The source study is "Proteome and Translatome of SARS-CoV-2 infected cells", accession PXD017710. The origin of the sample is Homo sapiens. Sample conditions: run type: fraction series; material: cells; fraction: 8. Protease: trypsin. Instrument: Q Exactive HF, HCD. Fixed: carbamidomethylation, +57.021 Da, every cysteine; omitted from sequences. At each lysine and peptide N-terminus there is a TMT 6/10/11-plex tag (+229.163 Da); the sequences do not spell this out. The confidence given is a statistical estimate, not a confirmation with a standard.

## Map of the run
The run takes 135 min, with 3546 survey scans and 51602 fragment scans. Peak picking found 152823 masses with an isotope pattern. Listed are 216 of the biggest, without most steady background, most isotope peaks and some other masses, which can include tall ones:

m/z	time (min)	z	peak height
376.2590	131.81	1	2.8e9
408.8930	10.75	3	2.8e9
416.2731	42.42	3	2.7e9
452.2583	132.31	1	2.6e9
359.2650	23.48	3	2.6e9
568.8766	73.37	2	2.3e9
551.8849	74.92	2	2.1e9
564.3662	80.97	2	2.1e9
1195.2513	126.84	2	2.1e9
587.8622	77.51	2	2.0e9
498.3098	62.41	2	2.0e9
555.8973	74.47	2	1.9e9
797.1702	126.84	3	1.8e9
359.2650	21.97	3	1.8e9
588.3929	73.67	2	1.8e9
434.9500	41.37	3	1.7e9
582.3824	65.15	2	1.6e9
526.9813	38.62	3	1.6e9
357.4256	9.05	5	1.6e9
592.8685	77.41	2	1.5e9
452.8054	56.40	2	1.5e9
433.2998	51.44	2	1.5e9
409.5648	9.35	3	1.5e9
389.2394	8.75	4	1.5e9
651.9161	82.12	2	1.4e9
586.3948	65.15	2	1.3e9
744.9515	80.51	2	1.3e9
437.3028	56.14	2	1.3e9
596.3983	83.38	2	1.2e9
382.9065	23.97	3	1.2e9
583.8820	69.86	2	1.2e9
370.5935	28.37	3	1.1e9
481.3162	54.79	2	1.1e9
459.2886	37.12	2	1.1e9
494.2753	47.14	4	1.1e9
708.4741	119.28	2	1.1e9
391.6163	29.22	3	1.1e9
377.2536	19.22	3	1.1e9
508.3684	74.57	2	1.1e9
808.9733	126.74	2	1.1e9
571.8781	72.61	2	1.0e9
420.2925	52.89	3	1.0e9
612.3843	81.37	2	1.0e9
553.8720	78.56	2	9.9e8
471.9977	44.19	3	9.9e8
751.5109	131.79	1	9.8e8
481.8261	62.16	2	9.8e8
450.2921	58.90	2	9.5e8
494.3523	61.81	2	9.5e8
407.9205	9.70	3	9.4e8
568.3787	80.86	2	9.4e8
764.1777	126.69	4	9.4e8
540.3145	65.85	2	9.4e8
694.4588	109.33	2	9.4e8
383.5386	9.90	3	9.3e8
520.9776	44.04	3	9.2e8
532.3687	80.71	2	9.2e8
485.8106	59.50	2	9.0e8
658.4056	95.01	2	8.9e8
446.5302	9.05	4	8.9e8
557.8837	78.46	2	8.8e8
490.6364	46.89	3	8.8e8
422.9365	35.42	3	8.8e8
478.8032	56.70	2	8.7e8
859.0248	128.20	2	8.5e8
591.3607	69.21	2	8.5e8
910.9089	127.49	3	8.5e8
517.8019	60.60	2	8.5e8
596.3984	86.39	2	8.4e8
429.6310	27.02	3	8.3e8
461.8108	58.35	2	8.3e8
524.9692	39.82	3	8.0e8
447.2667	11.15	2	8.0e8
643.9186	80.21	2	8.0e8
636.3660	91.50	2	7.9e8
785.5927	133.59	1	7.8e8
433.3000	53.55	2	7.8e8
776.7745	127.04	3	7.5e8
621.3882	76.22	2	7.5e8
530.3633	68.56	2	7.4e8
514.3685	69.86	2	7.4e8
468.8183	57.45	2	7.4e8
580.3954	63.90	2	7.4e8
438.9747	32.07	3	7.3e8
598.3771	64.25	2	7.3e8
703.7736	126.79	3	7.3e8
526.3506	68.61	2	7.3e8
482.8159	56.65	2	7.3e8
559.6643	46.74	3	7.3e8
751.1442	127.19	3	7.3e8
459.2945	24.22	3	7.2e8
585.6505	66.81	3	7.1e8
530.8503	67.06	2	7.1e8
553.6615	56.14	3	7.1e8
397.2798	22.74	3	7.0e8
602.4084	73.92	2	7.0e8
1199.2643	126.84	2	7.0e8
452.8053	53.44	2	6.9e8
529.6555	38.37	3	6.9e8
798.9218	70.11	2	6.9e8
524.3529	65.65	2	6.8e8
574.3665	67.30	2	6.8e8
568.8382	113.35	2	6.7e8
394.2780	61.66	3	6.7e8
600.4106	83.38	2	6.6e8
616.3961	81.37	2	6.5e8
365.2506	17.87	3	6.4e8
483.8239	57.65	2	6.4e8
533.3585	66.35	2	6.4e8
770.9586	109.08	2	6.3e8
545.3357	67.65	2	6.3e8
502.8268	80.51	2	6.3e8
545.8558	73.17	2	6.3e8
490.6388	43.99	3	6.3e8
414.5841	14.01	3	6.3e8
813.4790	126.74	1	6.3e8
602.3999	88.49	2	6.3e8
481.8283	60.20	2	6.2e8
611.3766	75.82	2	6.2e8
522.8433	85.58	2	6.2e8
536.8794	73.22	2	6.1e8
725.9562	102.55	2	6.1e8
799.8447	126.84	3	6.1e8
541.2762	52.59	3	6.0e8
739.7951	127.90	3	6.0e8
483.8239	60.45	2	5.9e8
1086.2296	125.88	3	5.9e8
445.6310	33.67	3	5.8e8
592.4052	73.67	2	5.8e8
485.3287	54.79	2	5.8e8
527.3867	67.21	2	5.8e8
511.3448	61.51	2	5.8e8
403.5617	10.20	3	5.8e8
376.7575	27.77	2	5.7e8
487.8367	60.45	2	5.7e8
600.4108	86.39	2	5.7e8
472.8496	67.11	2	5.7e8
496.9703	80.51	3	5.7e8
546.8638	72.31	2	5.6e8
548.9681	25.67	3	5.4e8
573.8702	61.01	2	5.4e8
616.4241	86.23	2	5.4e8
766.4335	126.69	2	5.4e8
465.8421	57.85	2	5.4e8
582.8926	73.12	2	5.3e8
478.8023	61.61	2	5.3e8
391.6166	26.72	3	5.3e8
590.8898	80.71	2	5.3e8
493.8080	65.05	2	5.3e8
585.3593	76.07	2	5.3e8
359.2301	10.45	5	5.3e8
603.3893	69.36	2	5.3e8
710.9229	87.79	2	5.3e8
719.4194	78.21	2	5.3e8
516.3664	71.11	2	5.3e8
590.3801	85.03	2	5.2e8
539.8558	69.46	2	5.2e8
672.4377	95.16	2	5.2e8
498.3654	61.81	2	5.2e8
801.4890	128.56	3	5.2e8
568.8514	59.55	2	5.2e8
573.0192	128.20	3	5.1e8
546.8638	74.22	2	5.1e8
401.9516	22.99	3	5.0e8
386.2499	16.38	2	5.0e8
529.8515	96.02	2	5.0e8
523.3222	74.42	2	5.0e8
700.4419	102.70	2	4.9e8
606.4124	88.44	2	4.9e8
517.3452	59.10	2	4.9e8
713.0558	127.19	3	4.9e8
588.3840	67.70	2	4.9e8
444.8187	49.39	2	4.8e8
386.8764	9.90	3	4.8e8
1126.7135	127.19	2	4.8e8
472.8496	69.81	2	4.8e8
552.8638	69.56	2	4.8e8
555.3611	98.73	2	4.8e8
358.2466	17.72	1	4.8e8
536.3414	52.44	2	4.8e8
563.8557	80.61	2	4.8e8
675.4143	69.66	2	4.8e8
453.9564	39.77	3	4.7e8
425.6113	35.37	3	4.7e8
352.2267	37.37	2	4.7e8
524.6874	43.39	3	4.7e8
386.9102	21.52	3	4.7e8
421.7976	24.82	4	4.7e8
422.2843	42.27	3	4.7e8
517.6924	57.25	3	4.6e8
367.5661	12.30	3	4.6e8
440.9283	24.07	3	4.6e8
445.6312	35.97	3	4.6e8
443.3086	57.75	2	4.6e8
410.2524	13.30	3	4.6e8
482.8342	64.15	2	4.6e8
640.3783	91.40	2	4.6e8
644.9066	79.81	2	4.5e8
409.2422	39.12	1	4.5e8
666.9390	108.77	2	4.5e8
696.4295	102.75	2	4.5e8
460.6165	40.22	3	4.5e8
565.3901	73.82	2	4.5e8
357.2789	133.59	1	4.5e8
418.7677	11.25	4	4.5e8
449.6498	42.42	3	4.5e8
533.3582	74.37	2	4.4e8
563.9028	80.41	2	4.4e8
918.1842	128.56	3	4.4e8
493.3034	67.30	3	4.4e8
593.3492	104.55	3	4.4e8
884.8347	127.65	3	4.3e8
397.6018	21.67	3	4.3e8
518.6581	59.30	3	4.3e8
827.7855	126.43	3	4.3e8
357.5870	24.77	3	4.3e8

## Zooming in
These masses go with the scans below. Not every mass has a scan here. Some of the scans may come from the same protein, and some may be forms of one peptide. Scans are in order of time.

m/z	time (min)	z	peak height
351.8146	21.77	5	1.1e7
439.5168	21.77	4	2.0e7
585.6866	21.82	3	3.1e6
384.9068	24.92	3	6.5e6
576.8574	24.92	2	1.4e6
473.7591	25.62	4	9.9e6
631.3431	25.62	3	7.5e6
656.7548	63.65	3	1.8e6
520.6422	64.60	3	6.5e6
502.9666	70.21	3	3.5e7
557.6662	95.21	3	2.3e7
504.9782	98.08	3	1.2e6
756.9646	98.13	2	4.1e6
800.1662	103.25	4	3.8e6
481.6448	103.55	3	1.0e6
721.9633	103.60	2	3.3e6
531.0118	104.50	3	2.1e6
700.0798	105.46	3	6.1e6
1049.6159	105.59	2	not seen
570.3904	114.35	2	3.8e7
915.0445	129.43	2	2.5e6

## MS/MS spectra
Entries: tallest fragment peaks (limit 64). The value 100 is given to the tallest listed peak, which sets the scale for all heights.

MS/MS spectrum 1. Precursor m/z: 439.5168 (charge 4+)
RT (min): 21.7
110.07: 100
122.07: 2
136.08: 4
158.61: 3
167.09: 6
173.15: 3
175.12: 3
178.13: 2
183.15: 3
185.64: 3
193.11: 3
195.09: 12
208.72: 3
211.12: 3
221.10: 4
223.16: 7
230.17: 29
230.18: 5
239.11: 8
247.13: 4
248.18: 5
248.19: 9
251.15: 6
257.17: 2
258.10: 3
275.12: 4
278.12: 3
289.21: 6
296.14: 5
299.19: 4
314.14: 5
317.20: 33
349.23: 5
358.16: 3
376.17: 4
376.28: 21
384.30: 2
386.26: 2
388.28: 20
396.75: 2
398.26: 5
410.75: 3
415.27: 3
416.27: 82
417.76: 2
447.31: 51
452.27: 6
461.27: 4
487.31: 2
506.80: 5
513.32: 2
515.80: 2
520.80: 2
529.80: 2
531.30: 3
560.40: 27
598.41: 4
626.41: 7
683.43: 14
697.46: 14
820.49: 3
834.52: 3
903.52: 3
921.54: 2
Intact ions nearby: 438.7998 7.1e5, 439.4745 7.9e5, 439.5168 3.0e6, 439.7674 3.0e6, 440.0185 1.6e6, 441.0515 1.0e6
Likeliest peptide: SVPLGHTHHLAK
ID confidence: 99%
Labelled peaks:
110.07: 100 (H immonium)
122.07: 2 (?)
136.08: 4 (?)
158.61: 3 (?)
167.09: 6 (int. GH-CO)
173.15: 3 (?)
175.12: 3 (?)
178.13: 2 (?)
183.15: 3 (?)
185.64: 3 (?)
193.11: 3 (?)
195.09: 12 (int. GH)
208.72: 3 (?)
211.12: 3 (int. HT-CO)
221.10: 4 (int. HT-H2O)
223.16: 7 (int. HL-CO)
230.17: 29 (whole tag)
230.18: 5 (?)
239.11: 8 (int. HT)
247.13: 4 (int. HH-CO)
248.18: 5 (?)
248.19: 9 (?)
251.15: 6 (int. HL)
257.17: 2 (?)
258.10: 3 (?)
275.12: 4 (int. HH)
278.12: 3 (int. GHT-H2O)
289.21: 6 (a(1))
296.14: 5 (int. GHT)
299.19: 4 (?)
314.14: 5 (?)
317.20: 33 (b(1))
349.23: 5 (y(4)++)
358.16: 3 (int. HTH-H2O)
376.17: 4 (int. HTH)
376.28: 21 (y(1))
384.30: 2 (?)
386.26: 2 (?)
388.28: 20 (a(2))
396.75: 2 (?)
398.26: 5 (b(2)-H2O)
410.75: 3 (b(6)++)
415.27: 3 (?)
416.27: 82 (b(2))
417.76: 2 (y(5)++)
447.31: 51 (y(2))
452.27: 6 (b(7)-H2O++)
461.27: 4 (b(7)++)
487.31: 2 (?)
506.80: 5 (?)
513.32: 2 (b(3))
515.80: 2 (?)
520.80: 2 (b(8)-H2O++)
529.80: 2 (b(8)++)
531.30: 3 (?)
560.40: 27 (y(3))
598.41: 4 (a(4))
626.41: 7 (b(4))
683.43: 14 (b(5))
697.46: 14 (y(4))
820.49: 3 (b(6))
834.52: 3 (y(5))
903.52: 3 (b(7)-H2O)
921.54: 2 (b(7))

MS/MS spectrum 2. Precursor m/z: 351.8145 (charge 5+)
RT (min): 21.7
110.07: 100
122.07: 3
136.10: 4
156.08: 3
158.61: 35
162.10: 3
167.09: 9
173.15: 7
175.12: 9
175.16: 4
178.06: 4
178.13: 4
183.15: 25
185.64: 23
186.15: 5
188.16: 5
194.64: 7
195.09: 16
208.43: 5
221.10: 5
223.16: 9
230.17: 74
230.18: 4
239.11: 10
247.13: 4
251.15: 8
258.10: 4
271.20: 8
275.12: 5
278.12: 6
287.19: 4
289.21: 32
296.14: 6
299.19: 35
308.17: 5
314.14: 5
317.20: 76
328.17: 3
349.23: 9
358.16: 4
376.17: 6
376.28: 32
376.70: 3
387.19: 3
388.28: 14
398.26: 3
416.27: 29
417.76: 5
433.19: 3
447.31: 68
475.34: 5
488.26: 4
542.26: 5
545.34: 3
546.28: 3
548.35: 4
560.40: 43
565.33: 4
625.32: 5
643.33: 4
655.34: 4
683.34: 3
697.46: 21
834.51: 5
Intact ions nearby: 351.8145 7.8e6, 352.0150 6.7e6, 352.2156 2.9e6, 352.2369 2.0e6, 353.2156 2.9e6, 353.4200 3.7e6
Same neutral mass as scan 1, in a different charge state and at about the same time. Recurring here: scan 1's b(2), y(1), y(2), y(3), y(4), y(4)++, y(5) and y(5)++.
Likeliest peptide: SVPLGHTHHLAK
ID confidence: 99%
Labelled peaks:
110.07: 100 (H immonium)
122.07: 3 (?)
136.10: 4 (?)
156.08: 3 (?)
158.61: 35 (?)
162.10: 3 (?)
167.09: 9 (int. GH-CO)
173.15: 7 (?)
175.12: 9 (?)
175.16: 4 (?)
178.06: 4 (?)
178.13: 4 (?)
183.15: 25 (?)
185.64: 23 (?)
186.15: 5 (?)
188.16: 5 (?)
194.64: 7 (?)
195.09: 16 (int. GH)
208.43: 5 (?)
221.10: 5 (int. HT-H2O)
223.16: 9 (int. HL-CO)
230.17: 74 (whole tag)
230.18: 4 (?)
239.11: 10 (int. HT)
247.13: 4 (int. HH-CO)
251.15: 8 (int. HL)
258.10: 4 (?)
271.20: 8 (?)
275.12: 5 (int. HH)
278.12: 6 (int. GHT-H2O)
287.19: 4 (?)
289.21: 32 (a(1))
296.14: 6 (int. GHT)
299.19: 35 (?)
308.17: 5 (int. LGH)
314.14: 5 (?)
317.20: 76 (b(1))
328.17: 3 (?)
349.23: 9 (y(4)++)
358.16: 4 (int. HTH-H2O)
376.17: 6 (int. HTH)
376.28: 32 (y(1))
376.70: 3 (?)
387.19: 3 (?)
388.28: 14 (a(2))
398.26: 3 (b(2)-H2O)
416.27: 29 (b(2))
417.76: 5 (y(5)++)
433.19: 3 (int. GHTH)
447.31: 68 (y(2))
475.34: 5 (?)
488.26: 4 (?)
542.26: 5 (?)
545.34: 3 (?)
546.28: 3 (?)
548.35: 4 (?)
560.40: 43 (y(3))
565.33: 4 (y(8)++)
625.32: 5 (?)
643.33: 4 (int. PLGHTH)
655.34: 4 (?)
683.34: 3 (?)
697.46: 21 (y(4))
834.51: 5 (y(5))

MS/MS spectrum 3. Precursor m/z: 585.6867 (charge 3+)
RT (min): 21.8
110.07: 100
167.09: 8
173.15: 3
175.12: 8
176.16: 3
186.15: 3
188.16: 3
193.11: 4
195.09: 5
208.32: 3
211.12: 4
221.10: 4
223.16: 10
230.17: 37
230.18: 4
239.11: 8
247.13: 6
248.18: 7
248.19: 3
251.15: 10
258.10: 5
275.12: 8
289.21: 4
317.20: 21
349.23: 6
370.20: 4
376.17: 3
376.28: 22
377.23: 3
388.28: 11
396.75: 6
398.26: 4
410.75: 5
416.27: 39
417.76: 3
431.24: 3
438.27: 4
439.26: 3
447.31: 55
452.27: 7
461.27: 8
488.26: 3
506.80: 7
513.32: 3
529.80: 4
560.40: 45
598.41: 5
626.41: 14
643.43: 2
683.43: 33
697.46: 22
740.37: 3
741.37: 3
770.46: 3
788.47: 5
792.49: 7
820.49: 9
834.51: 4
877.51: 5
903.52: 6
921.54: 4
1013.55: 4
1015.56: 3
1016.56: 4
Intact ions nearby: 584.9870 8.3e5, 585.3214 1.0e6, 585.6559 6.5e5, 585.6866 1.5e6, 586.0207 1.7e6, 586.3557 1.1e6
Same neutral mass as scan 1, in a different charge state and at about the same time. The peaks in common include scan 1's b(8)++, y(1), y(2), y(3), y(4), y(4)++, y(5) and y(5)++.
Likeliest peptide: SVPLGHTHHLAK
ID confidence: 99%
Labelled peaks:
110.07: 100 (H immonium)
167.09: 8 (int. GH-CO)
173.15: 3 (?)
175.12: 8 (?)
176.16: 3 (?)
186.15: 3 (?)
188.16: 3 (?)
193.11: 4 (?)
195.09: 5 (int. GH)
208.32: 3 (?)
211.12: 4 (int. HT-CO)
221.10: 4 (int. HT-H2O)
223.16: 10 (int. HL-CO)
230.17: 37 (whole tag)
230.18: 4 (?)
239.11: 8 (int. HT)
247.13: 6 (int. HH-CO)
248.18: 7 (?)
248.19: 3 (?)
251.15: 10 (int. HL)
258.10: 5 (?)
275.12: 8 (int. HH)
289.21: 4 (a(1))
317.20: 21 (b(1))
349.23: 6 (y(4)++)
370.20: 4 (?)
376.17: 3 (int. HTH)
376.28: 22 (y(1))
377.23: 3 (?)
388.28: 11 (a(2))
396.75: 6 (?)
398.26: 4 (b(2)-H2O)
410.75: 5 (b(6)++)
416.27: 39 (b(2))
417.76: 3 (y(5)++)
431.24: 3 (?)
438.27: 4 (?)
439.26: 3 (?)
447.31: 55 (y(2))
452.27: 7 (b(7)-H2O++)
461.27: 8 (b(7)++)
488.26: 3 (?)
506.80: 7 (?)
513.32: 3 (b(3))
529.80: 4 (b(8)++)
560.40: 45 (y(3))
598.41: 5 (a(4))
626.41: 14 (b(4))
643.43: 2 (?)
683.43: 33 (b(5))
697.46: 22 (y(4))
740.37: 3 (?)
741.37: 3 (?)
770.46: 3 (?)
788.47: 5 (?)
792.49: 7 (a(6))
820.49: 9 (b(6))
834.51: 4 (y(5))
877.51: 5 (?)
903.52: 6 (b(7)-H2O)
921.54: 4 (b(7))
1013.55: 4 (?)
1015.56: 3 (?)
1016.56: 4 (?)

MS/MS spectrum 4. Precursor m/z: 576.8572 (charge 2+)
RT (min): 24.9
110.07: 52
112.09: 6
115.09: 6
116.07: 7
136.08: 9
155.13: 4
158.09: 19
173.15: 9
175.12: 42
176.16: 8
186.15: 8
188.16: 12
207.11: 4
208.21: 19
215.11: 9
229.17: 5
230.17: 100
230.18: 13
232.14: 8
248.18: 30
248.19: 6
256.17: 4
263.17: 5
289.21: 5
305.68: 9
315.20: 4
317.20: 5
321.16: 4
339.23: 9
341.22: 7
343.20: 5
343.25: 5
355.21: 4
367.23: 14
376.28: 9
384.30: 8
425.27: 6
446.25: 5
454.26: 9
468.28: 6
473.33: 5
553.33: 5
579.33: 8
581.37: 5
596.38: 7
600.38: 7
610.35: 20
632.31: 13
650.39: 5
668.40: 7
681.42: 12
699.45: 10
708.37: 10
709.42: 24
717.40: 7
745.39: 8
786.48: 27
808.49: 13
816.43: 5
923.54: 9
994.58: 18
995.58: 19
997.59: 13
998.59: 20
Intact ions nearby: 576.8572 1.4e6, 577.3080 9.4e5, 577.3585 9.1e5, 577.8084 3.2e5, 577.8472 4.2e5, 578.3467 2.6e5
Likeliest peptide: HSVGVVIGR
ID confidence: 99%
Labelled peaks:
110.07: 52 (H immonium)
112.09: 6 (R-NH3 immonium)
115.09: 6 (?)
116.07: 7 (?)
136.08: 9 (?)
155.13: 4 (?)
158.09: 19 (y(1)-NH3)
173.15: 9 (?)
175.12: 42 (y(1))
176.16: 8 (?)
186.15: 8 (?)
188.16: 12 (?)
207.11: 4 (?)
208.21: 19 (?)
215.11: 9 (y(2)-NH3)
229.17: 5 (?)
230.17: 100 (whole tag)
230.18: 13 (?)
232.14: 8 (y(2))
248.18: 30 (?)
248.19: 6 (?)
256.17: 4 (int. VGV)
263.17: 5 (?)
289.21: 5 (?)
305.68: 9 (b(4)++)
315.20: 4 (?)
317.20: 5 (?)
321.16: 4 (?)
339.23: 9 (a(1))
341.22: 7 (?)
343.20: 5 (int. SVGV)
343.25: 5 (?)
355.21: 4 (b(5)++)
367.23: 14 (b(1))
376.28: 9 (?)
384.30: 8 (?)
425.27: 6 (?)
446.25: 5 (?)
454.26: 9 (b(2))
468.28: 6 (?)
473.33: 5 (?)
553.33: 5 (b(3))
579.33: 8 (?)
581.37: 5 (?)
596.38: 7 (?)
600.38: 7 (y(6))
610.35: 20 (b(4))
632.31: 13 (?)
650.39: 5 (?)
668.40: 7 (?)
681.42: 12 (a(5))
699.45: 10 (y(7))
708.37: 10 (?)
709.42: 24 (b(5))
717.40: 7 (?)
745.39: 8 (?)
786.48: 27 (y(8))
808.49: 13 (b(6))
816.43: 5 (?)
923.54: 9 (?)
994.58: 18 (?)
995.58: 19 (?)
997.59: 13 (?)
998.59: 20 (?)
Probable co-eluting peptide: TDEGIAYR/2 at m/z 577.31, with b(2) (446.25) | y(5) (579.33) | b(4) (632.31) | y(6) (708.37) | b(5) (745.39) | b(6) (816.43)

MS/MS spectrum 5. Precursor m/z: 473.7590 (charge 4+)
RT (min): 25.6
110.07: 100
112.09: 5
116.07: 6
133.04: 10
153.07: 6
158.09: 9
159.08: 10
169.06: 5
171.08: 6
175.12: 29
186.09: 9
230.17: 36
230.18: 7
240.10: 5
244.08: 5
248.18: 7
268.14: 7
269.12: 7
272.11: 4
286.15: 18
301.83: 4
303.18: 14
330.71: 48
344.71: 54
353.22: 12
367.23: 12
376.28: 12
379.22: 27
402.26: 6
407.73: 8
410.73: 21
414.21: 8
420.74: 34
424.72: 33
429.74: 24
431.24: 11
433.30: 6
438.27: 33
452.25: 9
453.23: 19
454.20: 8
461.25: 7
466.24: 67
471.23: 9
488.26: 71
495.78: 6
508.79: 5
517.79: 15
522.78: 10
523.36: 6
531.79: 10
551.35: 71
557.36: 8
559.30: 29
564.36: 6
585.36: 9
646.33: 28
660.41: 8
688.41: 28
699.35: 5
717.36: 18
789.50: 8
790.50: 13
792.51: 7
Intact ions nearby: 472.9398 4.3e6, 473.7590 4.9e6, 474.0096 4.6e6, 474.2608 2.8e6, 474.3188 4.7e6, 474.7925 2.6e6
Likeliest peptide: HALHCTILASAGQQR
ID confidence: 99%
Labelled peaks:
110.07: 100 (H immonium)
112.09: 5 (R-NH3 immonium)
116.07: 6 (?)
133.04: 10 (C(cam) immonium)
153.07: 6 (?)
158.09: 9 (y(1)-NH3)
159.08: 10 (int. AS)
169.06: 5 (?)
171.08: 6 (?)
175.12: 29 (y(1))
186.09: 9 (int. GQ)
230.17: 36 (whole tag)
230.18: 7 (?)
240.10: 5 (?)
244.08: 5 (?)
248.18: 7 (?)
268.14: 7 (?)
269.12: 7 (?)
272.11: 4 (?)
286.15: 18 (y(2)-NH3)
301.83: 4 (?)
303.18: 14 (y(2))
330.71: 48 (?)
344.71: 54 (b(4)++)
353.22: 12 (?)
367.23: 12 (b(1))
376.28: 12 (?)
379.22: 27 (?)
402.26: 6 (?)
407.73: 8 (?)
410.73: 21 (?)
414.21: 8 (y(3)-NH3)
420.74: 34 (?)
424.72: 33 (b(5)++)
429.74: 24 (?)
431.24: 11 (y(3))
433.30: 6 (?)
438.27: 33 (b(2))
452.25: 9 (?)
453.23: 19 (?)
454.20: 8 (?)
461.25: 7 (?)
466.24: 67 (b(6)-H2O++)
471.23: 9 (y(4)-NH3)
488.26: 71 (y(4))
495.78: 6 (?)
508.79: 5 (?)
517.79: 15 (?)
522.78: 10 (?)
523.36: 6 (a(3))
531.79: 10 (b(7)++)
551.35: 71 (b(3))
557.36: 8 (?)
559.30: 29 (y(5))
564.36: 6 (?)
585.36: 9 (?)
646.33: 28 (y(6))
660.41: 8 (a(4))
688.41: 28 (b(4))
699.35: 5 (y(7)-H2O)
717.36: 18 (y(7))
789.50: 8 (?)
790.50: 13 (?)
792.51: 7 (?)

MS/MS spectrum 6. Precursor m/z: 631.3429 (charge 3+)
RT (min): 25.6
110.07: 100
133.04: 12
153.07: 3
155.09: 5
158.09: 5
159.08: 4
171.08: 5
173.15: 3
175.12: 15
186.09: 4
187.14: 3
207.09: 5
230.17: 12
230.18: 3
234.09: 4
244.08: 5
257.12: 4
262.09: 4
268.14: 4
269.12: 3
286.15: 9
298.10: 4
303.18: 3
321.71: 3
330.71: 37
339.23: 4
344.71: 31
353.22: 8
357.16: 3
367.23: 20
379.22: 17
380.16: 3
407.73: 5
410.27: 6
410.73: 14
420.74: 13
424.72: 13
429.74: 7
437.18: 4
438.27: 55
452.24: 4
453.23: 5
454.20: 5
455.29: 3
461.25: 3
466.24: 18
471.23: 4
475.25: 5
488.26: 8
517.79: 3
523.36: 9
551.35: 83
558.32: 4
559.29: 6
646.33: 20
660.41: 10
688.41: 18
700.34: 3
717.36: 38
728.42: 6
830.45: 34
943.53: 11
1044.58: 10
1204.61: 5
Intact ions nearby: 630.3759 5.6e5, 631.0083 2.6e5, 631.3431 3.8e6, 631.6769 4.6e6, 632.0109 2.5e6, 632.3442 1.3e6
Same neutral mass as scan 5, in a different charge state and at about the same time. The peaks in common include scan 5's b(4)++, b(5)++, y(1), y(2), y(4), y(5), y(6) and y(7).
Likeliest peptide: HALHCTILASAGQQR
ID confidence: 99%
Labelled peaks:
110.07: 100 (H immonium)
133.04: 12 (C(cam) immonium)
153.07: 3 (?)
155.09: 5 (?)
158.09: 5 (y(1)-NH3)
159.08: 4 (int. AS)
171.08: 5 (?)
173.15: 3 (?)
175.12: 15 (y(1))
186.09: 4 (int. GQ)
187.14: 3 (?)
207.09: 5 (?)
230.17: 12 (whole tag)
230.18: 3 (?)
234.09: 4 (int. CT-CO)
244.08: 5 (int. CT-H2O)
257.12: 4 (int. QQ)
262.09: 4 (int. CT)
268.14: 4 (?)
269.12: 3 (?)
286.15: 9 (y(2)-NH3)
298.10: 4 (int. HC)
303.18: 3 (y(2))
321.71: 3 (?)
330.71: 37 (?)
339.23: 4 (a(1))
344.71: 31 (b(4)++)
353.22: 8 (?)
357.16: 3 (?)
367.23: 20 (b(1))
379.22: 17 (?)
380.16: 3 (?)
407.73: 5 (?)
410.27: 6 (a(2))
410.73: 14 (?)
420.74: 13 (?)
424.72: 13 (b(5)++)
429.74: 7 (?)
437.18: 4 (?)
438.27: 55 (b(2))
452.24: 4 (?)
453.23: 5 (?)
454.20: 5 (?)
455.29: 3 (?)
461.25: 3 (?)
466.24: 18 (b(6)-H2O++)
471.23: 4 (y(4)-NH3)
475.25: 5 (b(6)++)
488.26: 8 (y(4))
517.79: 3 (?)
523.36: 9 (a(3))
551.35: 83 (b(3))
558.32: 4 (?)
559.29: 6 (y(5))
646.33: 20 (y(6))
660.41: 10 (a(4))
688.41: 18 (b(4))
700.34: 3 (y(7)-NH3)
717.36: 38 (y(7))
728.42: 6 (?)
830.45: 34 (y(8))
943.53: 11 (y(9))
1044.58: 10 (y(10))
1204.61: 5 (y(11))

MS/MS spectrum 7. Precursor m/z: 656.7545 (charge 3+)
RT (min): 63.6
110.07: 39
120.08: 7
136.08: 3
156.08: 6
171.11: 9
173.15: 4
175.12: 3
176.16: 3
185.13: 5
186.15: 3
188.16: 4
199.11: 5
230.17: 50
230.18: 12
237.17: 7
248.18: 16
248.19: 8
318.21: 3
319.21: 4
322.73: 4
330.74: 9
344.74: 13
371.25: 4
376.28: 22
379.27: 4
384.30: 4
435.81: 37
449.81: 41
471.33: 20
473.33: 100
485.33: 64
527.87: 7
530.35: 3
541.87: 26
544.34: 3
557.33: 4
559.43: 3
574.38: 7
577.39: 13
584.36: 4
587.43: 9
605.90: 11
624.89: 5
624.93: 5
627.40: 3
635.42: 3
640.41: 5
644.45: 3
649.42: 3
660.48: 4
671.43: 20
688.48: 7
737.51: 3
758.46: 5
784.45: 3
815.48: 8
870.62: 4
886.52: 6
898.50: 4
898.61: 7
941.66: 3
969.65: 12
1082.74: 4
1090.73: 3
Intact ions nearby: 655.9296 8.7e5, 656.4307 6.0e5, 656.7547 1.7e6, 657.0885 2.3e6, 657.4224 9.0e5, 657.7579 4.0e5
Likeliest peptide: KTPLALAGSPTPK
ID confidence: 99%
Labelled peaks:
110.07: 39 (?)
120.08: 7 (?)
136.08: 3 (?)
156.08: 6 (?)
171.11: 9 (int. TP-CO)
173.15: 4 (?)
175.12: 3 (?)
176.16: 3 (?)
185.13: 5 (int. LA)
186.15: 3 (?)
188.16: 4 (?)
199.11: 5 (int. TP)
230.17: 50 (whole tag)
230.18: 12 (?)
237.17: 7 (y(2)++)
248.18: 16 (?)
248.19: 8 (?)
318.21: 3 (?)
319.21: 4 (?)
322.73: 4 (?)
330.74: 9 (?)
344.74: 13 (b(2)++)
371.25: 4 (?)
376.28: 22 (y(1))
379.27: 4 (?)
384.30: 4 (?)
435.81: 37 (?)
449.81: 41 (b(4)++)
471.33: 20 (?)
473.33: 100 (y(2))
485.33: 64 (b(5)++)
527.87: 7 (?)
530.35: 3 (?)
541.87: 26 (b(6)++)
544.34: 3 (?)
557.33: 4 (?)
559.43: 3 (a(1))
574.38: 7 (y(3))
577.39: 13 (b(7)++)
584.36: 4 (?)
587.43: 9 (b(1))
605.90: 11 (b(8)++)
624.89: 5 (?)
624.93: 5 (?)
627.40: 3 (?)
635.42: 3 (?)
640.41: 5 (b(9)-H2O++)
644.45: 3 (?)
649.42: 3 (b(9)++)
660.48: 4 (a(2))
671.43: 20 (y(4))
688.48: 7 (b(2))
737.51: 3 (?)
758.46: 5 (y(5))
784.45: 3 (?)
815.48: 8 (y(6))
870.62: 4 (a(4))
886.52: 6 (y(7))
898.50: 4 (?)
898.61: 7 (b(4))
941.66: 3 (a(5))
969.65: 12 (b(5))
1082.74: 4 (b(6))
1090.73: 3 (?)

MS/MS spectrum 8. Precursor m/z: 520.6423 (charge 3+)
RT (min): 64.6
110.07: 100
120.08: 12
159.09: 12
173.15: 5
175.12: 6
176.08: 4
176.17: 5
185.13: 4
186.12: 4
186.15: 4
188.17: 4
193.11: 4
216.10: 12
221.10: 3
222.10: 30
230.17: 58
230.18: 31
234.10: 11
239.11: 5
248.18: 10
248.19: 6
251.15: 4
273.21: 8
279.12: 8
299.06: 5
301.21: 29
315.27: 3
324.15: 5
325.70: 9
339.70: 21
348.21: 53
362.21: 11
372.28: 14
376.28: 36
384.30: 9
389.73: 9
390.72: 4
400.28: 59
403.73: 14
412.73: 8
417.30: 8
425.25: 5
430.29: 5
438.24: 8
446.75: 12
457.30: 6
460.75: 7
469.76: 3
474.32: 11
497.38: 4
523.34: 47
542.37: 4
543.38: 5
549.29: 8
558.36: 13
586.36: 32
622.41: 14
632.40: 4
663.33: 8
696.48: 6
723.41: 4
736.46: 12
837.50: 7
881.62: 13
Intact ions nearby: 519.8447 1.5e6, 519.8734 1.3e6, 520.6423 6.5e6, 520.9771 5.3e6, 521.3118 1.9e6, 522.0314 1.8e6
Likeliest peptide: AVWHTNVFK
ID confidence: 99%
Labelled peaks:
110.07: 100 (H immonium)
120.08: 12 (F immonium)
159.09: 12 (W immonium)
173.15: 5 (?)
175.12: 6 (?)
176.08: 4 (?)
176.17: 5 (?)
185.13: 4 (?)
186.12: 4 (?)
186.15: 4 (?)
188.17: 4 (?)
193.11: 4 (?)
216.10: 12 (int. TN)
221.10: 3 (int. HT-H2O)
222.10: 30 (?)
230.17: 58 (whole tag)
230.18: 31 (?)
234.10: 11 (?)
239.11: 5 (int. HT)
248.18: 10 (?)
248.19: 6 (?)
251.15: 4 (?)
273.21: 8 (a(1))
279.12: 8 (?)
299.06: 5 (?)
301.21: 29 (b(1))
315.27: 3 (?)
324.15: 5 (int. WH)
325.70: 9 (?)
339.70: 21 (?)
348.21: 53 (?)
362.21: 11 (b(4)++)
372.28: 14 (a(2))
376.28: 36 (y(1))
384.30: 9 (?)
389.73: 9 (?)
390.72: 4 (?)
400.28: 59 (b(2))
403.73: 14 (b(5)-H2O++)
412.73: 8 (b(5)++)
417.30: 8 (?)
425.25: 5 (?)
430.29: 5 (?)
438.24: 8 (?)
446.75: 12 (?)
457.30: 6 (?)
460.75: 7 (b(6)-H2O++)
469.76: 3 (b(6)++)
474.32: 11 (?)
497.38: 4 (?)
523.34: 47 (y(2))
542.37: 4 (?)
543.38: 5 (?)
549.29: 8 (?)
558.36: 13 (a(3))
586.36: 32 (b(3))
622.41: 14 (y(3))
632.40: 4 (?)
663.33: 8 (?)
696.48: 6 (?)
723.41: 4 (b(4))
736.46: 12 (y(4))
837.50: 7 (y(5))
881.62: 13 (?)

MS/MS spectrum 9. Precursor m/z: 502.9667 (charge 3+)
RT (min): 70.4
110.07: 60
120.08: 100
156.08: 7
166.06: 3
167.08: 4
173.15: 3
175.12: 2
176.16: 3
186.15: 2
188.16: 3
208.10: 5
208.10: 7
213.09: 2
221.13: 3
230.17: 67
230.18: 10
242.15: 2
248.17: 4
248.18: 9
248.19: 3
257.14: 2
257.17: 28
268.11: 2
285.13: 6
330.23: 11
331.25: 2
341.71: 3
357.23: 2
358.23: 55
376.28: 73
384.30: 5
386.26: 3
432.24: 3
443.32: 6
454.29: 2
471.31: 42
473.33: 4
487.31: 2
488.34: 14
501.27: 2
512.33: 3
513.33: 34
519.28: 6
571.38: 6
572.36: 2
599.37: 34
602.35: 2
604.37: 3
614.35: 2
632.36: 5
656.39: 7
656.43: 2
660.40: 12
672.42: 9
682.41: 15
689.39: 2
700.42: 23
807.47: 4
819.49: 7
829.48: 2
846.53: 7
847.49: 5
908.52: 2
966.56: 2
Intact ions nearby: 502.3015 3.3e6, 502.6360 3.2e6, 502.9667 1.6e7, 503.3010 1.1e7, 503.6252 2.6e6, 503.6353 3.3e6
Likeliest peptide: QLQTFFHK
ID confidence: 95%
Labelled peaks:
110.07: 60 (H immonium)
120.08: 100 (F immonium)
156.08: 7 (?)
166.06: 3 (?)
167.08: 4 (?)
173.15: 3 (?)
175.12: 2 (?)
176.16: 3 (?)
186.15: 2 (?)
188.16: 3 (?)
208.10: 5 (?)
208.10: 7 (?)
213.09: 2 (?)
221.13: 3 (?)
230.17: 67 (whole tag)
230.18: 10 (?)
242.15: 2 (int. LQ)
248.17: 4 (?)
248.18: 9 (?)
248.19: 3 (?)
257.14: 2 (int. FH-CO)
257.17: 28 (y(2)++)
268.11: 2 (?)
285.13: 6 (int. FH)
330.23: 11 (a(1))
331.25: 2 (?)
341.71: 3 (?)
357.23: 2 (?)
358.23: 55 (b(1))
376.28: 73 (y(1))
384.30: 5 (?)
386.26: 3 (?)
432.24: 3 (?)
443.32: 6 (a(2))
454.29: 2 (b(2)-NH3)
471.31: 42 (b(2))
473.33: 4 (?)
487.31: 2 (?)
488.34: 14 (?)
501.27: 2 (?)
512.33: 3 (?)
513.33: 34 (y(2))
519.28: 6 (?)
571.38: 6 (a(3))
572.36: 2 (?)
599.37: 34 (b(3))
602.35: 2 (?)
604.37: 3 (?)
614.35: 2 (?)
632.36: 5 (?)
656.39: 7 (?)
656.43: 2 (?)
660.40: 12 (y(3))
672.42: 9 (a(4))
682.41: 15 (b(4)-H2O)
689.39: 2 (?)
700.42: 23 (b(4))
807.47: 4 (y(4))
819.49: 7 (a(5))
829.48: 2 (b(5)-H2O)
846.53: 7 (?)
847.49: 5 (b(5))
908.52: 2 (y(5))
966.56: 2 (?)

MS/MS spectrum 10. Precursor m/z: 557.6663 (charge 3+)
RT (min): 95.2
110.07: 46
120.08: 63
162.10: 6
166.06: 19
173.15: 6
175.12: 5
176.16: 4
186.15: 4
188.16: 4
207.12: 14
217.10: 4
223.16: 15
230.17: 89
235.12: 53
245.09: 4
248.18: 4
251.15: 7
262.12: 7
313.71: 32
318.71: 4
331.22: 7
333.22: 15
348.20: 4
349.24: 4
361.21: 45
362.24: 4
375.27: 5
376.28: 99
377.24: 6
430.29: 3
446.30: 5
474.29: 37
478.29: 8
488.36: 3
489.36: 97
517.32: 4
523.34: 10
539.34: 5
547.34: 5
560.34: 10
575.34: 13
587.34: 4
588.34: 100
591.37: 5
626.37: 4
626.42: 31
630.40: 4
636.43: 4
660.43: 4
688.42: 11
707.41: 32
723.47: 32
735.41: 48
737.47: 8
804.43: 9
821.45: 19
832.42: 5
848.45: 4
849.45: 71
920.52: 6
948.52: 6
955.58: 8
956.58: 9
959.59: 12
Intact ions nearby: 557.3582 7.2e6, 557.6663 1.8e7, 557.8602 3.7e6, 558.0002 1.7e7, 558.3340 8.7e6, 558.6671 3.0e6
Likeliest peptide: MLNFNVPHIK
ID confidence: 99%
Labelled peaks:
110.07: 46 (H immonium)
120.08: 63 (F immonium)
162.10: 6 (?)
166.06: 19 (?)
173.15: 6 (?)
175.12: 5 (?)
176.16: 4 (?)
186.15: 4 (?)
188.16: 4 (?)
207.12: 14 (int. PH-CO)
217.10: 4 (?)
223.16: 15 (int. HI-CO)
230.17: 89 (whole tag)
235.12: 53 (int. PH)
245.09: 4 (?)
248.18: 4 (?)
251.15: 7 (int. HI)
262.12: 7 (int. NF)
313.71: 32 (y(3)++)
318.71: 4 (?)
331.22: 7 (?)
333.22: 15 (a(1))
348.20: 4 (int. PHI)
349.24: 4 (?)
361.21: 45 (b(1))
362.24: 4 (y(4)++)
375.27: 5 (?)
376.28: 99 (y(1))
377.24: 6 (?)
430.29: 3 (?)
446.30: 5 (a(2))
474.29: 37 (b(2))
478.29: 8 (?)
488.36: 3 (?)
489.36: 97 (y(2))
517.32: 4 (?)
523.34: 10 (?)
539.34: 5 (?)
547.34: 5 (?)
560.34: 10 (a(3))
575.34: 13 (?)
587.34: 4 (?)
588.34: 100 (b(3))
591.37: 5 (?)
626.37: 4 (?)
626.42: 31 (y(3))
630.40: 4 (?)
636.43: 4 (?)
660.43: 4 (?)
688.42: 11 (?)
707.41: 32 (a(4))
723.47: 32 (y(4))
735.41: 48 (b(4))
737.47: 8 (?)
804.43: 9 (?)
821.45: 19 (a(5))
832.42: 5 (b(5)-NH3)
848.45: 4 (?)
849.45: 71 (b(5))
920.52: 6 (a(6))
948.52: 6 (b(6))
955.58: 8 (?)
956.58: 9 (?)
959.59: 12 (?)

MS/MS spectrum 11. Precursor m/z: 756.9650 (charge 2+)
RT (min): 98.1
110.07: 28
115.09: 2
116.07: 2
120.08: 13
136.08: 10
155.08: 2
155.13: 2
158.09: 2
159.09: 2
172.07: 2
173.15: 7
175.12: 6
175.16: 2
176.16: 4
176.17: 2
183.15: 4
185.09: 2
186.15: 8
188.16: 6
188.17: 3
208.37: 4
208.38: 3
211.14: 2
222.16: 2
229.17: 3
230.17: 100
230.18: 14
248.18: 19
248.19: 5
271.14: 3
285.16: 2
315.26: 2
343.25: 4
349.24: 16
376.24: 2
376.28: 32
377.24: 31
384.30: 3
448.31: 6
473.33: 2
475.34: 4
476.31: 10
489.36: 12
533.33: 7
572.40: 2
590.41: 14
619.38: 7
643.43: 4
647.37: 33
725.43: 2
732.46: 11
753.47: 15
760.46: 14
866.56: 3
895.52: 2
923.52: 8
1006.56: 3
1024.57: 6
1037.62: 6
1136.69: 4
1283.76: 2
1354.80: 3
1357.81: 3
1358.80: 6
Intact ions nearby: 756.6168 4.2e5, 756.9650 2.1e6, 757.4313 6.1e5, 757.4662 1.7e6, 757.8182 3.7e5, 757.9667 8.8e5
Likeliest peptide: FVGNIYTLK
ID confidence: 99%
Labelled peaks:
110.07: 28 (?)
115.09: 2 (?)
116.07: 2 (?)
120.08: 13 (F immonium)
136.08: 10 (Y immonium)
155.08: 2 (?)
155.13: 2 (?)
158.09: 2 (?)
159.09: 2 (?)
172.07: 2 (int. GN)
173.15: 7 (?)
175.12: 6 (?)
175.16: 2 (?)
176.16: 4 (?)
176.17: 2 (?)
183.15: 4 (?)
185.09: 2 (?)
186.15: 8 (?)
188.16: 6 (?)
188.17: 3 (?)
208.37: 4 (?)
208.38: 3 (?)
211.14: 2 (?)
222.16: 2 (?)
229.17: 3 (?)
230.17: 100 (whole tag)
230.18: 14 (?)
248.18: 19 (?)
248.19: 5 (?)
271.14: 3 (int. VGN)
285.16: 2 (int. GNI)
315.26: 2 (?)
343.25: 4 (?)
349.24: 16 (a(1))
376.24: 2 (?)
376.28: 32 (y(1))
377.24: 31 (b(1))
384.30: 3 (?)
448.31: 6 (a(2))
473.33: 2 (?)
475.34: 4 (?)
476.31: 10 (b(2))
489.36: 12 (y(2))
533.33: 7 (b(3))
572.40: 2 (y(3)-H2O)
590.41: 14 (y(3))
619.38: 7 (a(4))
643.43: 4 (?)
647.37: 33 (b(4))
725.43: 2 (?)
732.46: 11 (a(5))
753.47: 15 (y(4))
760.46: 14 (b(5))
866.56: 3 (y(5))
895.52: 2 (a(6))
923.52: 8 (b(6))
1006.56: 3 (b(7)-H2O)
1024.57: 6 (b(7))
1037.62: 6 (y(7))
1136.69: 4 (y(8))
1283.76: 2 (?)
1354.80: 3 (?)
1357.81: 3 (?)
1358.80: 6 (?)

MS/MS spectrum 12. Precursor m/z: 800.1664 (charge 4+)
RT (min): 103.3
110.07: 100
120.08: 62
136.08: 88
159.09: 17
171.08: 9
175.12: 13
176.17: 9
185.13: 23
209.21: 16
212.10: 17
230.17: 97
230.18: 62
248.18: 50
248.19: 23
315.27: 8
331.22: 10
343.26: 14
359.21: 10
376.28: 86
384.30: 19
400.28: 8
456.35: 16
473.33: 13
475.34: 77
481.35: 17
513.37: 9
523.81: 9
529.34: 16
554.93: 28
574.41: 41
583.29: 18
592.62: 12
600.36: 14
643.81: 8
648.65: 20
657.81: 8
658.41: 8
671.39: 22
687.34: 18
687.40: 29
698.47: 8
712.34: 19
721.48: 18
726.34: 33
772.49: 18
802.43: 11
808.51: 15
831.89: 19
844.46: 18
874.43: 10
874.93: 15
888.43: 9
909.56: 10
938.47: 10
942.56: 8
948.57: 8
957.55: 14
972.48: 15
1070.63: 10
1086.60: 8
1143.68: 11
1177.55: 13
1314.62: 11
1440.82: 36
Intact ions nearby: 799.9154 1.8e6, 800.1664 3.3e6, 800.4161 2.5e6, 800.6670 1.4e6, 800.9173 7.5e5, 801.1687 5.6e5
Likeliest peptide: EIQAMSQCHHPNIVSYYTSFVVK picked at isotope +1
ID confidence: 99%
Labelled peaks:
110.07: 100 (H immonium)
120.08: 62 (F immonium)
136.08: 88 (Y immonium)
159.09: 17 (?)
171.08: 9 (?)
175.12: 13 (?)
176.17: 9 (?)
185.13: 23 (?)
209.21: 16 (?)
212.10: 17 (int. PN)
230.17: 97 (whole tag)
230.18: 62 (?)
248.18: 50 (?)
248.19: 23 (?)
315.27: 8 (?)
331.22: 10 (a(1))
343.26: 14 (?)
359.21: 10 (b(1))
376.28: 86 (y(1))
384.30: 19 (?)
400.28: 8 (?)
456.35: 16 (?)
473.33: 13 (?)
475.34: 77 (y(2))
481.35: 17 (?)
513.37: 9 (?)
523.81: 9 (?)
529.34: 16 (?)
554.93: 28 (b(12)+++)
574.41: 41 (y(3))
583.29: 18 (?)
592.62: 12 (b(13)+++)
600.36: 14 (b(3))
643.81: 8 (?)
648.65: 20 (?)
657.81: 8 (b(9)++)
658.41: 8 (?)
671.39: 22 (b(4))
687.34: 18 (?)
687.40: 29 (?)
698.47: 8 (?)
712.34: 19 (?)
721.48: 18 (y(4))
726.34: 33 (b(10)++)
772.49: 18 (?)
802.43: 11 (b(5))
808.51: 15 (y(5))
831.89: 19 (b(12)++)
844.46: 18 (?)
874.43: 10 (?)
874.93: 15 (?)
888.43: 9 (b(13)++)
909.56: 10 (y(6))
938.47: 10 (?)
942.56: 8 (?)
948.57: 8 (?)
957.55: 14 (?)
972.48: 15 (b(15)-H2O++)
1070.63: 10 (?)
1086.60: 8 (?)
1143.68: 11 (?)
1177.55: 13 (b(8))
1314.62: 11 (b(9))
1440.82: 36 (?)

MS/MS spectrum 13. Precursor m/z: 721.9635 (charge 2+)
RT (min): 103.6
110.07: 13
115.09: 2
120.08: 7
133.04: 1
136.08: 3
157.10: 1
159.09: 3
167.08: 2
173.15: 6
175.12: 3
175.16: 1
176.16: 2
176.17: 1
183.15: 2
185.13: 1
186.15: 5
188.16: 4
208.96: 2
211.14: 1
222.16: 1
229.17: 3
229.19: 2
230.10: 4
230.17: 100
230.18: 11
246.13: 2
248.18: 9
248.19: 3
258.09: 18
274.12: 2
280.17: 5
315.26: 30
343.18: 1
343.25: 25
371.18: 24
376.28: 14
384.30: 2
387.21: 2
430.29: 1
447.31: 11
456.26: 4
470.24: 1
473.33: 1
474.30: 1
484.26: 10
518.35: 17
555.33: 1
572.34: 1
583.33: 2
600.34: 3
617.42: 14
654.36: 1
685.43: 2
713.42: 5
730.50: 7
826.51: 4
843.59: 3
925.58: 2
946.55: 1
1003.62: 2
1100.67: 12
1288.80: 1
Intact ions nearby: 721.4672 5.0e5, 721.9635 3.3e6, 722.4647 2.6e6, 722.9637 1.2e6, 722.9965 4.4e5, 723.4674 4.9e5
Likeliest peptide: IPCLIVAAK
ID confidence: 99%
Labelled peaks:
110.07: 13 (?)
115.09: 2 (?)
120.08: 7 (?)
133.04: 1 (C(cam) immonium)
136.08: 3 (?)
157.10: 1 (?)
159.09: 3 (?)
167.08: 2 (?)
173.15: 6 (?)
175.12: 3 (?)
175.16: 1 (?)
176.16: 2 (?)
176.17: 1 (?)
183.15: 2 (?)
185.13: 1 (?)
186.15: 5 (?)
188.16: 4 (?)
208.96: 2 (?)
211.14: 1 (?)
222.16: 1 (?)
229.17: 3 (?)
229.19: 2 (?)
230.10: 4 (?)
230.17: 100 (whole tag)
230.18: 11 (?)
246.13: 2 (?)
248.18: 9 (?)
248.19: 3 (?)
258.09: 18 (?)
274.12: 2 (?)
280.17: 5 (?)
315.26: 30 (a(1))
343.18: 1 (?)
343.25: 25 (b(1))
371.18: 24 (int. PCL)
376.28: 14 (y(1))
384.30: 2 (?)
387.21: 2 (int. CLI)
430.29: 1 (y(2)-NH3)
447.31: 11 (y(2))
456.26: 4 (?)
470.24: 1 (?)
473.33: 1 (?)
474.30: 1 (?)
484.26: 10 (int. PCLI)
518.35: 17 (y(3))
555.33: 1 (?)
572.34: 1 (a(3))
583.33: 2 (int. PCLIV)
600.34: 3 (b(3))
617.42: 14 (y(4))
654.36: 1 (int. PCLIVA)
685.43: 2 (a(4))
713.42: 5 (b(4))
730.50: 7 (y(5))
826.51: 4 (b(5))
843.59: 3 (y(6))
925.58: 2 (b(6))
946.55: 1 (?)
1003.62: 2 (y(7))
1100.67: 12 (y(8))
1288.80: 1 (?)

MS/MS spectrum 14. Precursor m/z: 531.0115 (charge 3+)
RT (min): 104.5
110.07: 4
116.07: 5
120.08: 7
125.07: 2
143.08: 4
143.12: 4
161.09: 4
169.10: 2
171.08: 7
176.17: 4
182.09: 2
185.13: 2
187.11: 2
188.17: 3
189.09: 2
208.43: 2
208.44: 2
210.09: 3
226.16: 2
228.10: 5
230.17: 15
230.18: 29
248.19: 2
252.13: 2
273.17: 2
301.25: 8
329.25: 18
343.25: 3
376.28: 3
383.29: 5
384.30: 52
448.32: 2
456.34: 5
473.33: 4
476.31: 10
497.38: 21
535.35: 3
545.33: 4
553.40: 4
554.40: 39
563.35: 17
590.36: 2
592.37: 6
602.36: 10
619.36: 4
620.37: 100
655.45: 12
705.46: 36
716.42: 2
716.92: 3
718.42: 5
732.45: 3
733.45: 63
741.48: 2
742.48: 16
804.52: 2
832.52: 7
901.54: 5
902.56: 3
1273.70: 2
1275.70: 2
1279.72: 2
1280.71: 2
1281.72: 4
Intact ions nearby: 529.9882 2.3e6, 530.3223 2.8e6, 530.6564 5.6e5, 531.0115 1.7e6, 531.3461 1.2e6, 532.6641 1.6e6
Likeliest peptide: no reliable match

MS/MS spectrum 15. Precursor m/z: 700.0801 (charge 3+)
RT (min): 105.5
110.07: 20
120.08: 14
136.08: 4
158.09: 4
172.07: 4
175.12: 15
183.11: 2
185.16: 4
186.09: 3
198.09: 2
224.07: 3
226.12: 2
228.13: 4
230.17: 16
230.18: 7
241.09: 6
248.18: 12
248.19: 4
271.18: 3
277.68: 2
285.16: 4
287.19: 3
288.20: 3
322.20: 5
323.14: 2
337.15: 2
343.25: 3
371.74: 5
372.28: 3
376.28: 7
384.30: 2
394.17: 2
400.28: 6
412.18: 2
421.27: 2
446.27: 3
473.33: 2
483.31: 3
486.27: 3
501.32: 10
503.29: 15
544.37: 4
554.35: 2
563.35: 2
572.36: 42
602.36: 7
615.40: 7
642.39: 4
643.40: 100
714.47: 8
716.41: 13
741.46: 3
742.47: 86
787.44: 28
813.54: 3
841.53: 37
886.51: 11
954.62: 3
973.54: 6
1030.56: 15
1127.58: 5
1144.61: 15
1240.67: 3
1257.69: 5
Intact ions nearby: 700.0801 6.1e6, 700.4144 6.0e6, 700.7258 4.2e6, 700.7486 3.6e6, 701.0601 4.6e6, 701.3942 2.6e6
Likeliest peptide: GITAAVVINGSVANVGGTLR
ID confidence: 99%
Labelled peaks:
110.07: 20 (?)
120.08: 14 (?)
136.08: 4 (?)
158.09: 4 (y(1)-NH3)
172.07: 4 (int. NG)
175.12: 15 (y(1))
183.11: 2 (?)
185.16: 4 (?)
186.09: 3 (int. AN)
198.09: 2 (?)
224.07: 3 (?)
226.12: 2 (?)
228.13: 4 (int. IN)
230.17: 16 (whole tag)
230.18: 7 (?)
241.09: 6 (?)
248.18: 12 (?)
248.19: 4 (?)
271.18: 3 (y(2)-NH3)
277.68: 2 (?)
285.16: 4 (int. ING)
287.19: 3 (b(1))
288.20: 3 (y(2))
322.20: 5 (?)
323.14: 2 (?)
337.15: 2 (?)
343.25: 3 (?)
371.74: 5 (?)
372.28: 3 (a(2))
376.28: 7 (?)
384.30: 2 (?)
394.17: 2 (?)
400.28: 6 (b(2))
412.18: 2 (?)
421.27: 2 (?)
446.27: 3 (y(4))
473.33: 2 (a(3))
483.31: 3 (b(3)-H2O)
486.27: 3 (y(5)-NH3)
501.32: 10 (b(3))
503.29: 15 (y(5))
544.37: 4 (a(4))
554.35: 2 (b(4)-H2O)
563.35: 2 (?)
572.36: 42 (b(4))
602.36: 7 (y(6))
615.40: 7 (a(5))
642.39: 4 (?)
643.40: 100 (b(5))
714.47: 8 (a(6))
716.41: 13 (y(7))
741.46: 3 (?)
742.47: 86 (b(6))
787.44: 28 (y(8))
813.54: 3 (a(7))
841.53: 37 (b(7))
886.51: 11 (y(9))
954.62: 3 (b(8))
973.54: 6 (y(10))
1030.56: 15 (y(11))
1127.58: 5 (y(12)-NH3)
1144.61: 15 (y(12))
1240.67: 3 (y(13)-NH3)
1257.69: 5 (y(13))

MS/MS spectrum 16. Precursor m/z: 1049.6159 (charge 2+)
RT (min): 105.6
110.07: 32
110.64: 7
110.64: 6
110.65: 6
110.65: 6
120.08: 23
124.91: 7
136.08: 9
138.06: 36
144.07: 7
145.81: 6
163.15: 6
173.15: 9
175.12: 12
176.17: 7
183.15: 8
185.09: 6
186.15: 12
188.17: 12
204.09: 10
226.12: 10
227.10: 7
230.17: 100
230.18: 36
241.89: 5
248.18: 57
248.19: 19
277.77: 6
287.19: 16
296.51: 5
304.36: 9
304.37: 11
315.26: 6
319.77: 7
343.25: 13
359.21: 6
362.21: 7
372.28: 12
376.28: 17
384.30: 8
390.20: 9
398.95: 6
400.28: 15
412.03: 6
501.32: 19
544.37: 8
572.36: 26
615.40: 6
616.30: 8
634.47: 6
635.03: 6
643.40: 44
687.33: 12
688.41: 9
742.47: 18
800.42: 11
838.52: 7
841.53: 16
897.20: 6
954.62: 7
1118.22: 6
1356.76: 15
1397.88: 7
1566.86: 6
The same neutral mass as scan 15, at another charge and at about the same time. Shared peaks include scan 15's b(2), b(3), b(4), b(5), b(6), b(7), b(8) and y(1).
Likeliest peptide: GITAAVVINGSVANVGGTLR
ID confidence: 90%
Labelled peaks:
110.07: 32 (?)
110.64: 7 (?)
110.64: 6 (?)
110.65: 6 (?)
110.65: 6 (?)
120.08: 23 (?)
124.91: 7 (?)
136.08: 9 (?)
138.06: 36 (?)
144.07: 7 (?)
145.81: 6 (?)
163.15: 6 (?)
173.15: 9 (?)
175.12: 12 (y(1))
176.17: 7 (?)
183.15: 8 (?)
185.09: 6 (?)
186.15: 12 (?)
188.17: 12 (?)
204.09: 10 (?)
226.12: 10 (?)
227.10: 7 (?)
230.17: 100 (whole tag)
230.18: 36 (?)
241.89: 5 (?)
248.18: 57 (?)
248.19: 19 (?)
277.77: 6 (?)
287.19: 16 (b(1))
296.51: 5 (?)
304.36: 9 (?)
304.37: 11 (?)
315.26: 6 (?)
319.77: 7 (?)
343.25: 13 (?)
359.21: 6 (?)
362.21: 7 (?)
372.28: 12 (a(2))
376.28: 17 (?)
384.30: 8 (?)
390.20: 9 (?)
398.95: 6 (?)
400.28: 15 (b(2))
412.03: 6 (?)
501.32: 19 (b(3))
544.37: 8 (a(4))
572.36: 26 (b(4))
615.40: 6 (a(5))
616.30: 8 (?)
634.47: 6 (?)
635.03: 6 (?)
643.40: 44 (b(5))
687.33: 12 (?)
688.41: 9 (?)
742.47: 18 (b(6))
800.42: 11 (?)
838.52: 7 (?)
841.53: 16 (b(7))
897.20: 6 (?)
954.62: 7 (b(8))
1118.22: 6 (?)
1356.76: 15 (y(14))
1397.88: 7 (?)
1566.86: 6 (?)

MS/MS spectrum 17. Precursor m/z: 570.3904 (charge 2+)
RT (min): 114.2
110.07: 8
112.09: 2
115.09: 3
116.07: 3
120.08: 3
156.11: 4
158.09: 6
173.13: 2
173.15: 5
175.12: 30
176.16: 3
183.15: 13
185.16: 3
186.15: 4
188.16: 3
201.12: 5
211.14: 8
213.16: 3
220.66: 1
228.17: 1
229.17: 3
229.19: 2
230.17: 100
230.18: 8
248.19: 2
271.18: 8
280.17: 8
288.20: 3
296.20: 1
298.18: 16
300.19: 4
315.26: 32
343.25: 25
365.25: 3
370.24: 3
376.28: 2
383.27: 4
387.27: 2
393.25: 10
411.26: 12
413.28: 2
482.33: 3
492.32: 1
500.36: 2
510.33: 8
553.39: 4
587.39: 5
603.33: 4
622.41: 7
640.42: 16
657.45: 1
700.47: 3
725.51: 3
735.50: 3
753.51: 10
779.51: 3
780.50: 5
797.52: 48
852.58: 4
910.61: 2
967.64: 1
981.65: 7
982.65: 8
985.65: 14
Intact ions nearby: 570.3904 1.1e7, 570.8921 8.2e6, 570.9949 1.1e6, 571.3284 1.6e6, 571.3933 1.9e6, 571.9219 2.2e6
Likeliest peptide: IPISLVLR
ID confidence: 99%
Labelled peaks:
110.07: 8 (?)
112.09: 2 (R-NH3 immonium)
115.09: 3 (?)
116.07: 3 (?)
120.08: 3 (?)
156.11: 4 (?)
158.09: 6 (y(1)-NH3)
173.13: 2 (int. IS-CO)
173.15: 5 (?)
175.12: 30 (y(1))
176.16: 3 (?)
183.15: 13 (int. PI-CO)
185.16: 3 (int. LV-CO)
186.15: 4 (?)
188.16: 3 (?)
201.12: 5 (int. IS)
211.14: 8 (int. PI)
213.16: 3 (int. LV)
220.66: 1 (?)
228.17: 1 (?)
229.17: 3 (?)
229.19: 2 (?)
230.17: 100 (whole tag)
230.18: 8 (?)
248.19: 2 (?)
271.18: 8 (y(2)-NH3)
280.17: 8 (int. PIS-H2O)
288.20: 3 (y(2))
296.20: 1 (?)
298.18: 16 (int. PIS)
300.19: 4 (int. SLV)
315.26: 32 (a(1))
343.25: 25 (b(1))
365.25: 3 (?)
370.24: 3 (y(3)-NH3)
376.28: 2 (?)
383.27: 4 (?)
387.27: 2 (y(3))
393.25: 10 (?)
411.26: 12 (int. PISL)
413.28: 2 (int. ISLV)
482.33: 3 (?)
492.32: 1 (?)
500.36: 2 (y(4))
510.33: 8 (int. PISLV)
553.39: 4 (b(3))
587.39: 5 (y(5))
603.33: 4 (?)
622.41: 7 (b(4)-H2O)
640.42: 16 (b(4))
657.45: 1 (?)
700.47: 3 (y(6))
725.51: 3 (a(5))
735.50: 3 (b(5)-H2O)
753.51: 10 (b(5))
779.51: 3 (y(7)-H2O)
780.50: 5 (y(7)-NH3)
797.52: 48 (y(7))
852.58: 4 (b(6))
910.61: 2 (?)
967.64: 1 (?)
981.65: 7 (?)
982.65: 8 (?)
985.65: 14 (?)

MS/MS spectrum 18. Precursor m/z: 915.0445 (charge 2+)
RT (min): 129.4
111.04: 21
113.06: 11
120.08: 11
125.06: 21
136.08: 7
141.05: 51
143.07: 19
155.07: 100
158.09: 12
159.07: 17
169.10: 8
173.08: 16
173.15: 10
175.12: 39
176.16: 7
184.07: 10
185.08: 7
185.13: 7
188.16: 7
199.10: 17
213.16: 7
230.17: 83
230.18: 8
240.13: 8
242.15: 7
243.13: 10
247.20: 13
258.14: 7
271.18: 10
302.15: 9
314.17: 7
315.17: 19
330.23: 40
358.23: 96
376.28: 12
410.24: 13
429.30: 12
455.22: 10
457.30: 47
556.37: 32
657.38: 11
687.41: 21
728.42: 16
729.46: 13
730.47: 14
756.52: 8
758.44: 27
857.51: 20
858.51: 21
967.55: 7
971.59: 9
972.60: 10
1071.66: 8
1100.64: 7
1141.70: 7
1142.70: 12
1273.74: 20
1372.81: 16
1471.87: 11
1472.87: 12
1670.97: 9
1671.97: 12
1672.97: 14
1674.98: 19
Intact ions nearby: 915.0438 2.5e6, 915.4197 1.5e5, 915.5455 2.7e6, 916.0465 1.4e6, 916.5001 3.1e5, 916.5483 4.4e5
Likeliest peptide: no reliable match

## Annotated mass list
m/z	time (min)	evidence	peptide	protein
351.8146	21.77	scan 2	SVPLGHTHHLAK	IPO4
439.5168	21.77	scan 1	SVPLGHTHHLAK	IPO4
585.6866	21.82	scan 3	SVPLGHTHHLAK	IPO4
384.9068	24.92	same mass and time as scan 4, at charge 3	HSVGVVIGR	KHSRP
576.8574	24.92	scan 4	HSVGVVIGR	KHSRP
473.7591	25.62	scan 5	HALHCTILASAGQQR	COPS4
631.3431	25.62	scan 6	HALHCTILASAGQQR	COPS4
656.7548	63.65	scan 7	KTPLALAGSPTPK	WIZ
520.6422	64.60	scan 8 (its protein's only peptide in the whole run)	AVWHTNVFK	SHCBP1 (rests on one peptide)
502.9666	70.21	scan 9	QLQTFFHK	ACOT1 (or a close relative)
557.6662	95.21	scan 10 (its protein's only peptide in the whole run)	MLNFNVPHIK	SCFD1 (rests on one peptide)
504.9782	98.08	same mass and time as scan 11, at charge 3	FVGNIYTLK	WIZ
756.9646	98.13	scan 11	FVGNIYTLK	WIZ
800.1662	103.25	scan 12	EIQAMSQCHHPNIVSYYTSFVVK picked at isotope +1	OXSR1
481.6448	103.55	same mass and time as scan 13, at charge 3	IPCLIVAAK	RHOT1
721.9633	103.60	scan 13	IPCLIVAAK	RHOT1
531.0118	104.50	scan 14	unlabelled	-
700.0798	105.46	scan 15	GITAAVVINGSVANVGGTLR	ACOT1
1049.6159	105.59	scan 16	GITAAVVINGSVANVGGTLR	ACOT1
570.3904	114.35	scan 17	IPISLVLR	OXSR1
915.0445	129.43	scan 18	unlabelled	-

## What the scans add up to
- Scans 7 and 11: 2 peptides of Protein Wiz (WIZ, O95785). These scans cover residues 988-1000 and 1589-1597 of its 1651 residues.
- Scans 9, 15 and 16: 2 peptides of Acyl-coenzyme A thioesterase 1 (ACOT1, Q86TX2). These scans cover residues 247-266 and 401-408 of its 421 residues. 1 of the peptides could also come from a close relative.
- Scans 12 and 17: 2 peptides of Serine/threonine-protein kinase OSR1 (OXSR1, O95747). These scans cover residues 63-85 and 432-439 of its 527 residues.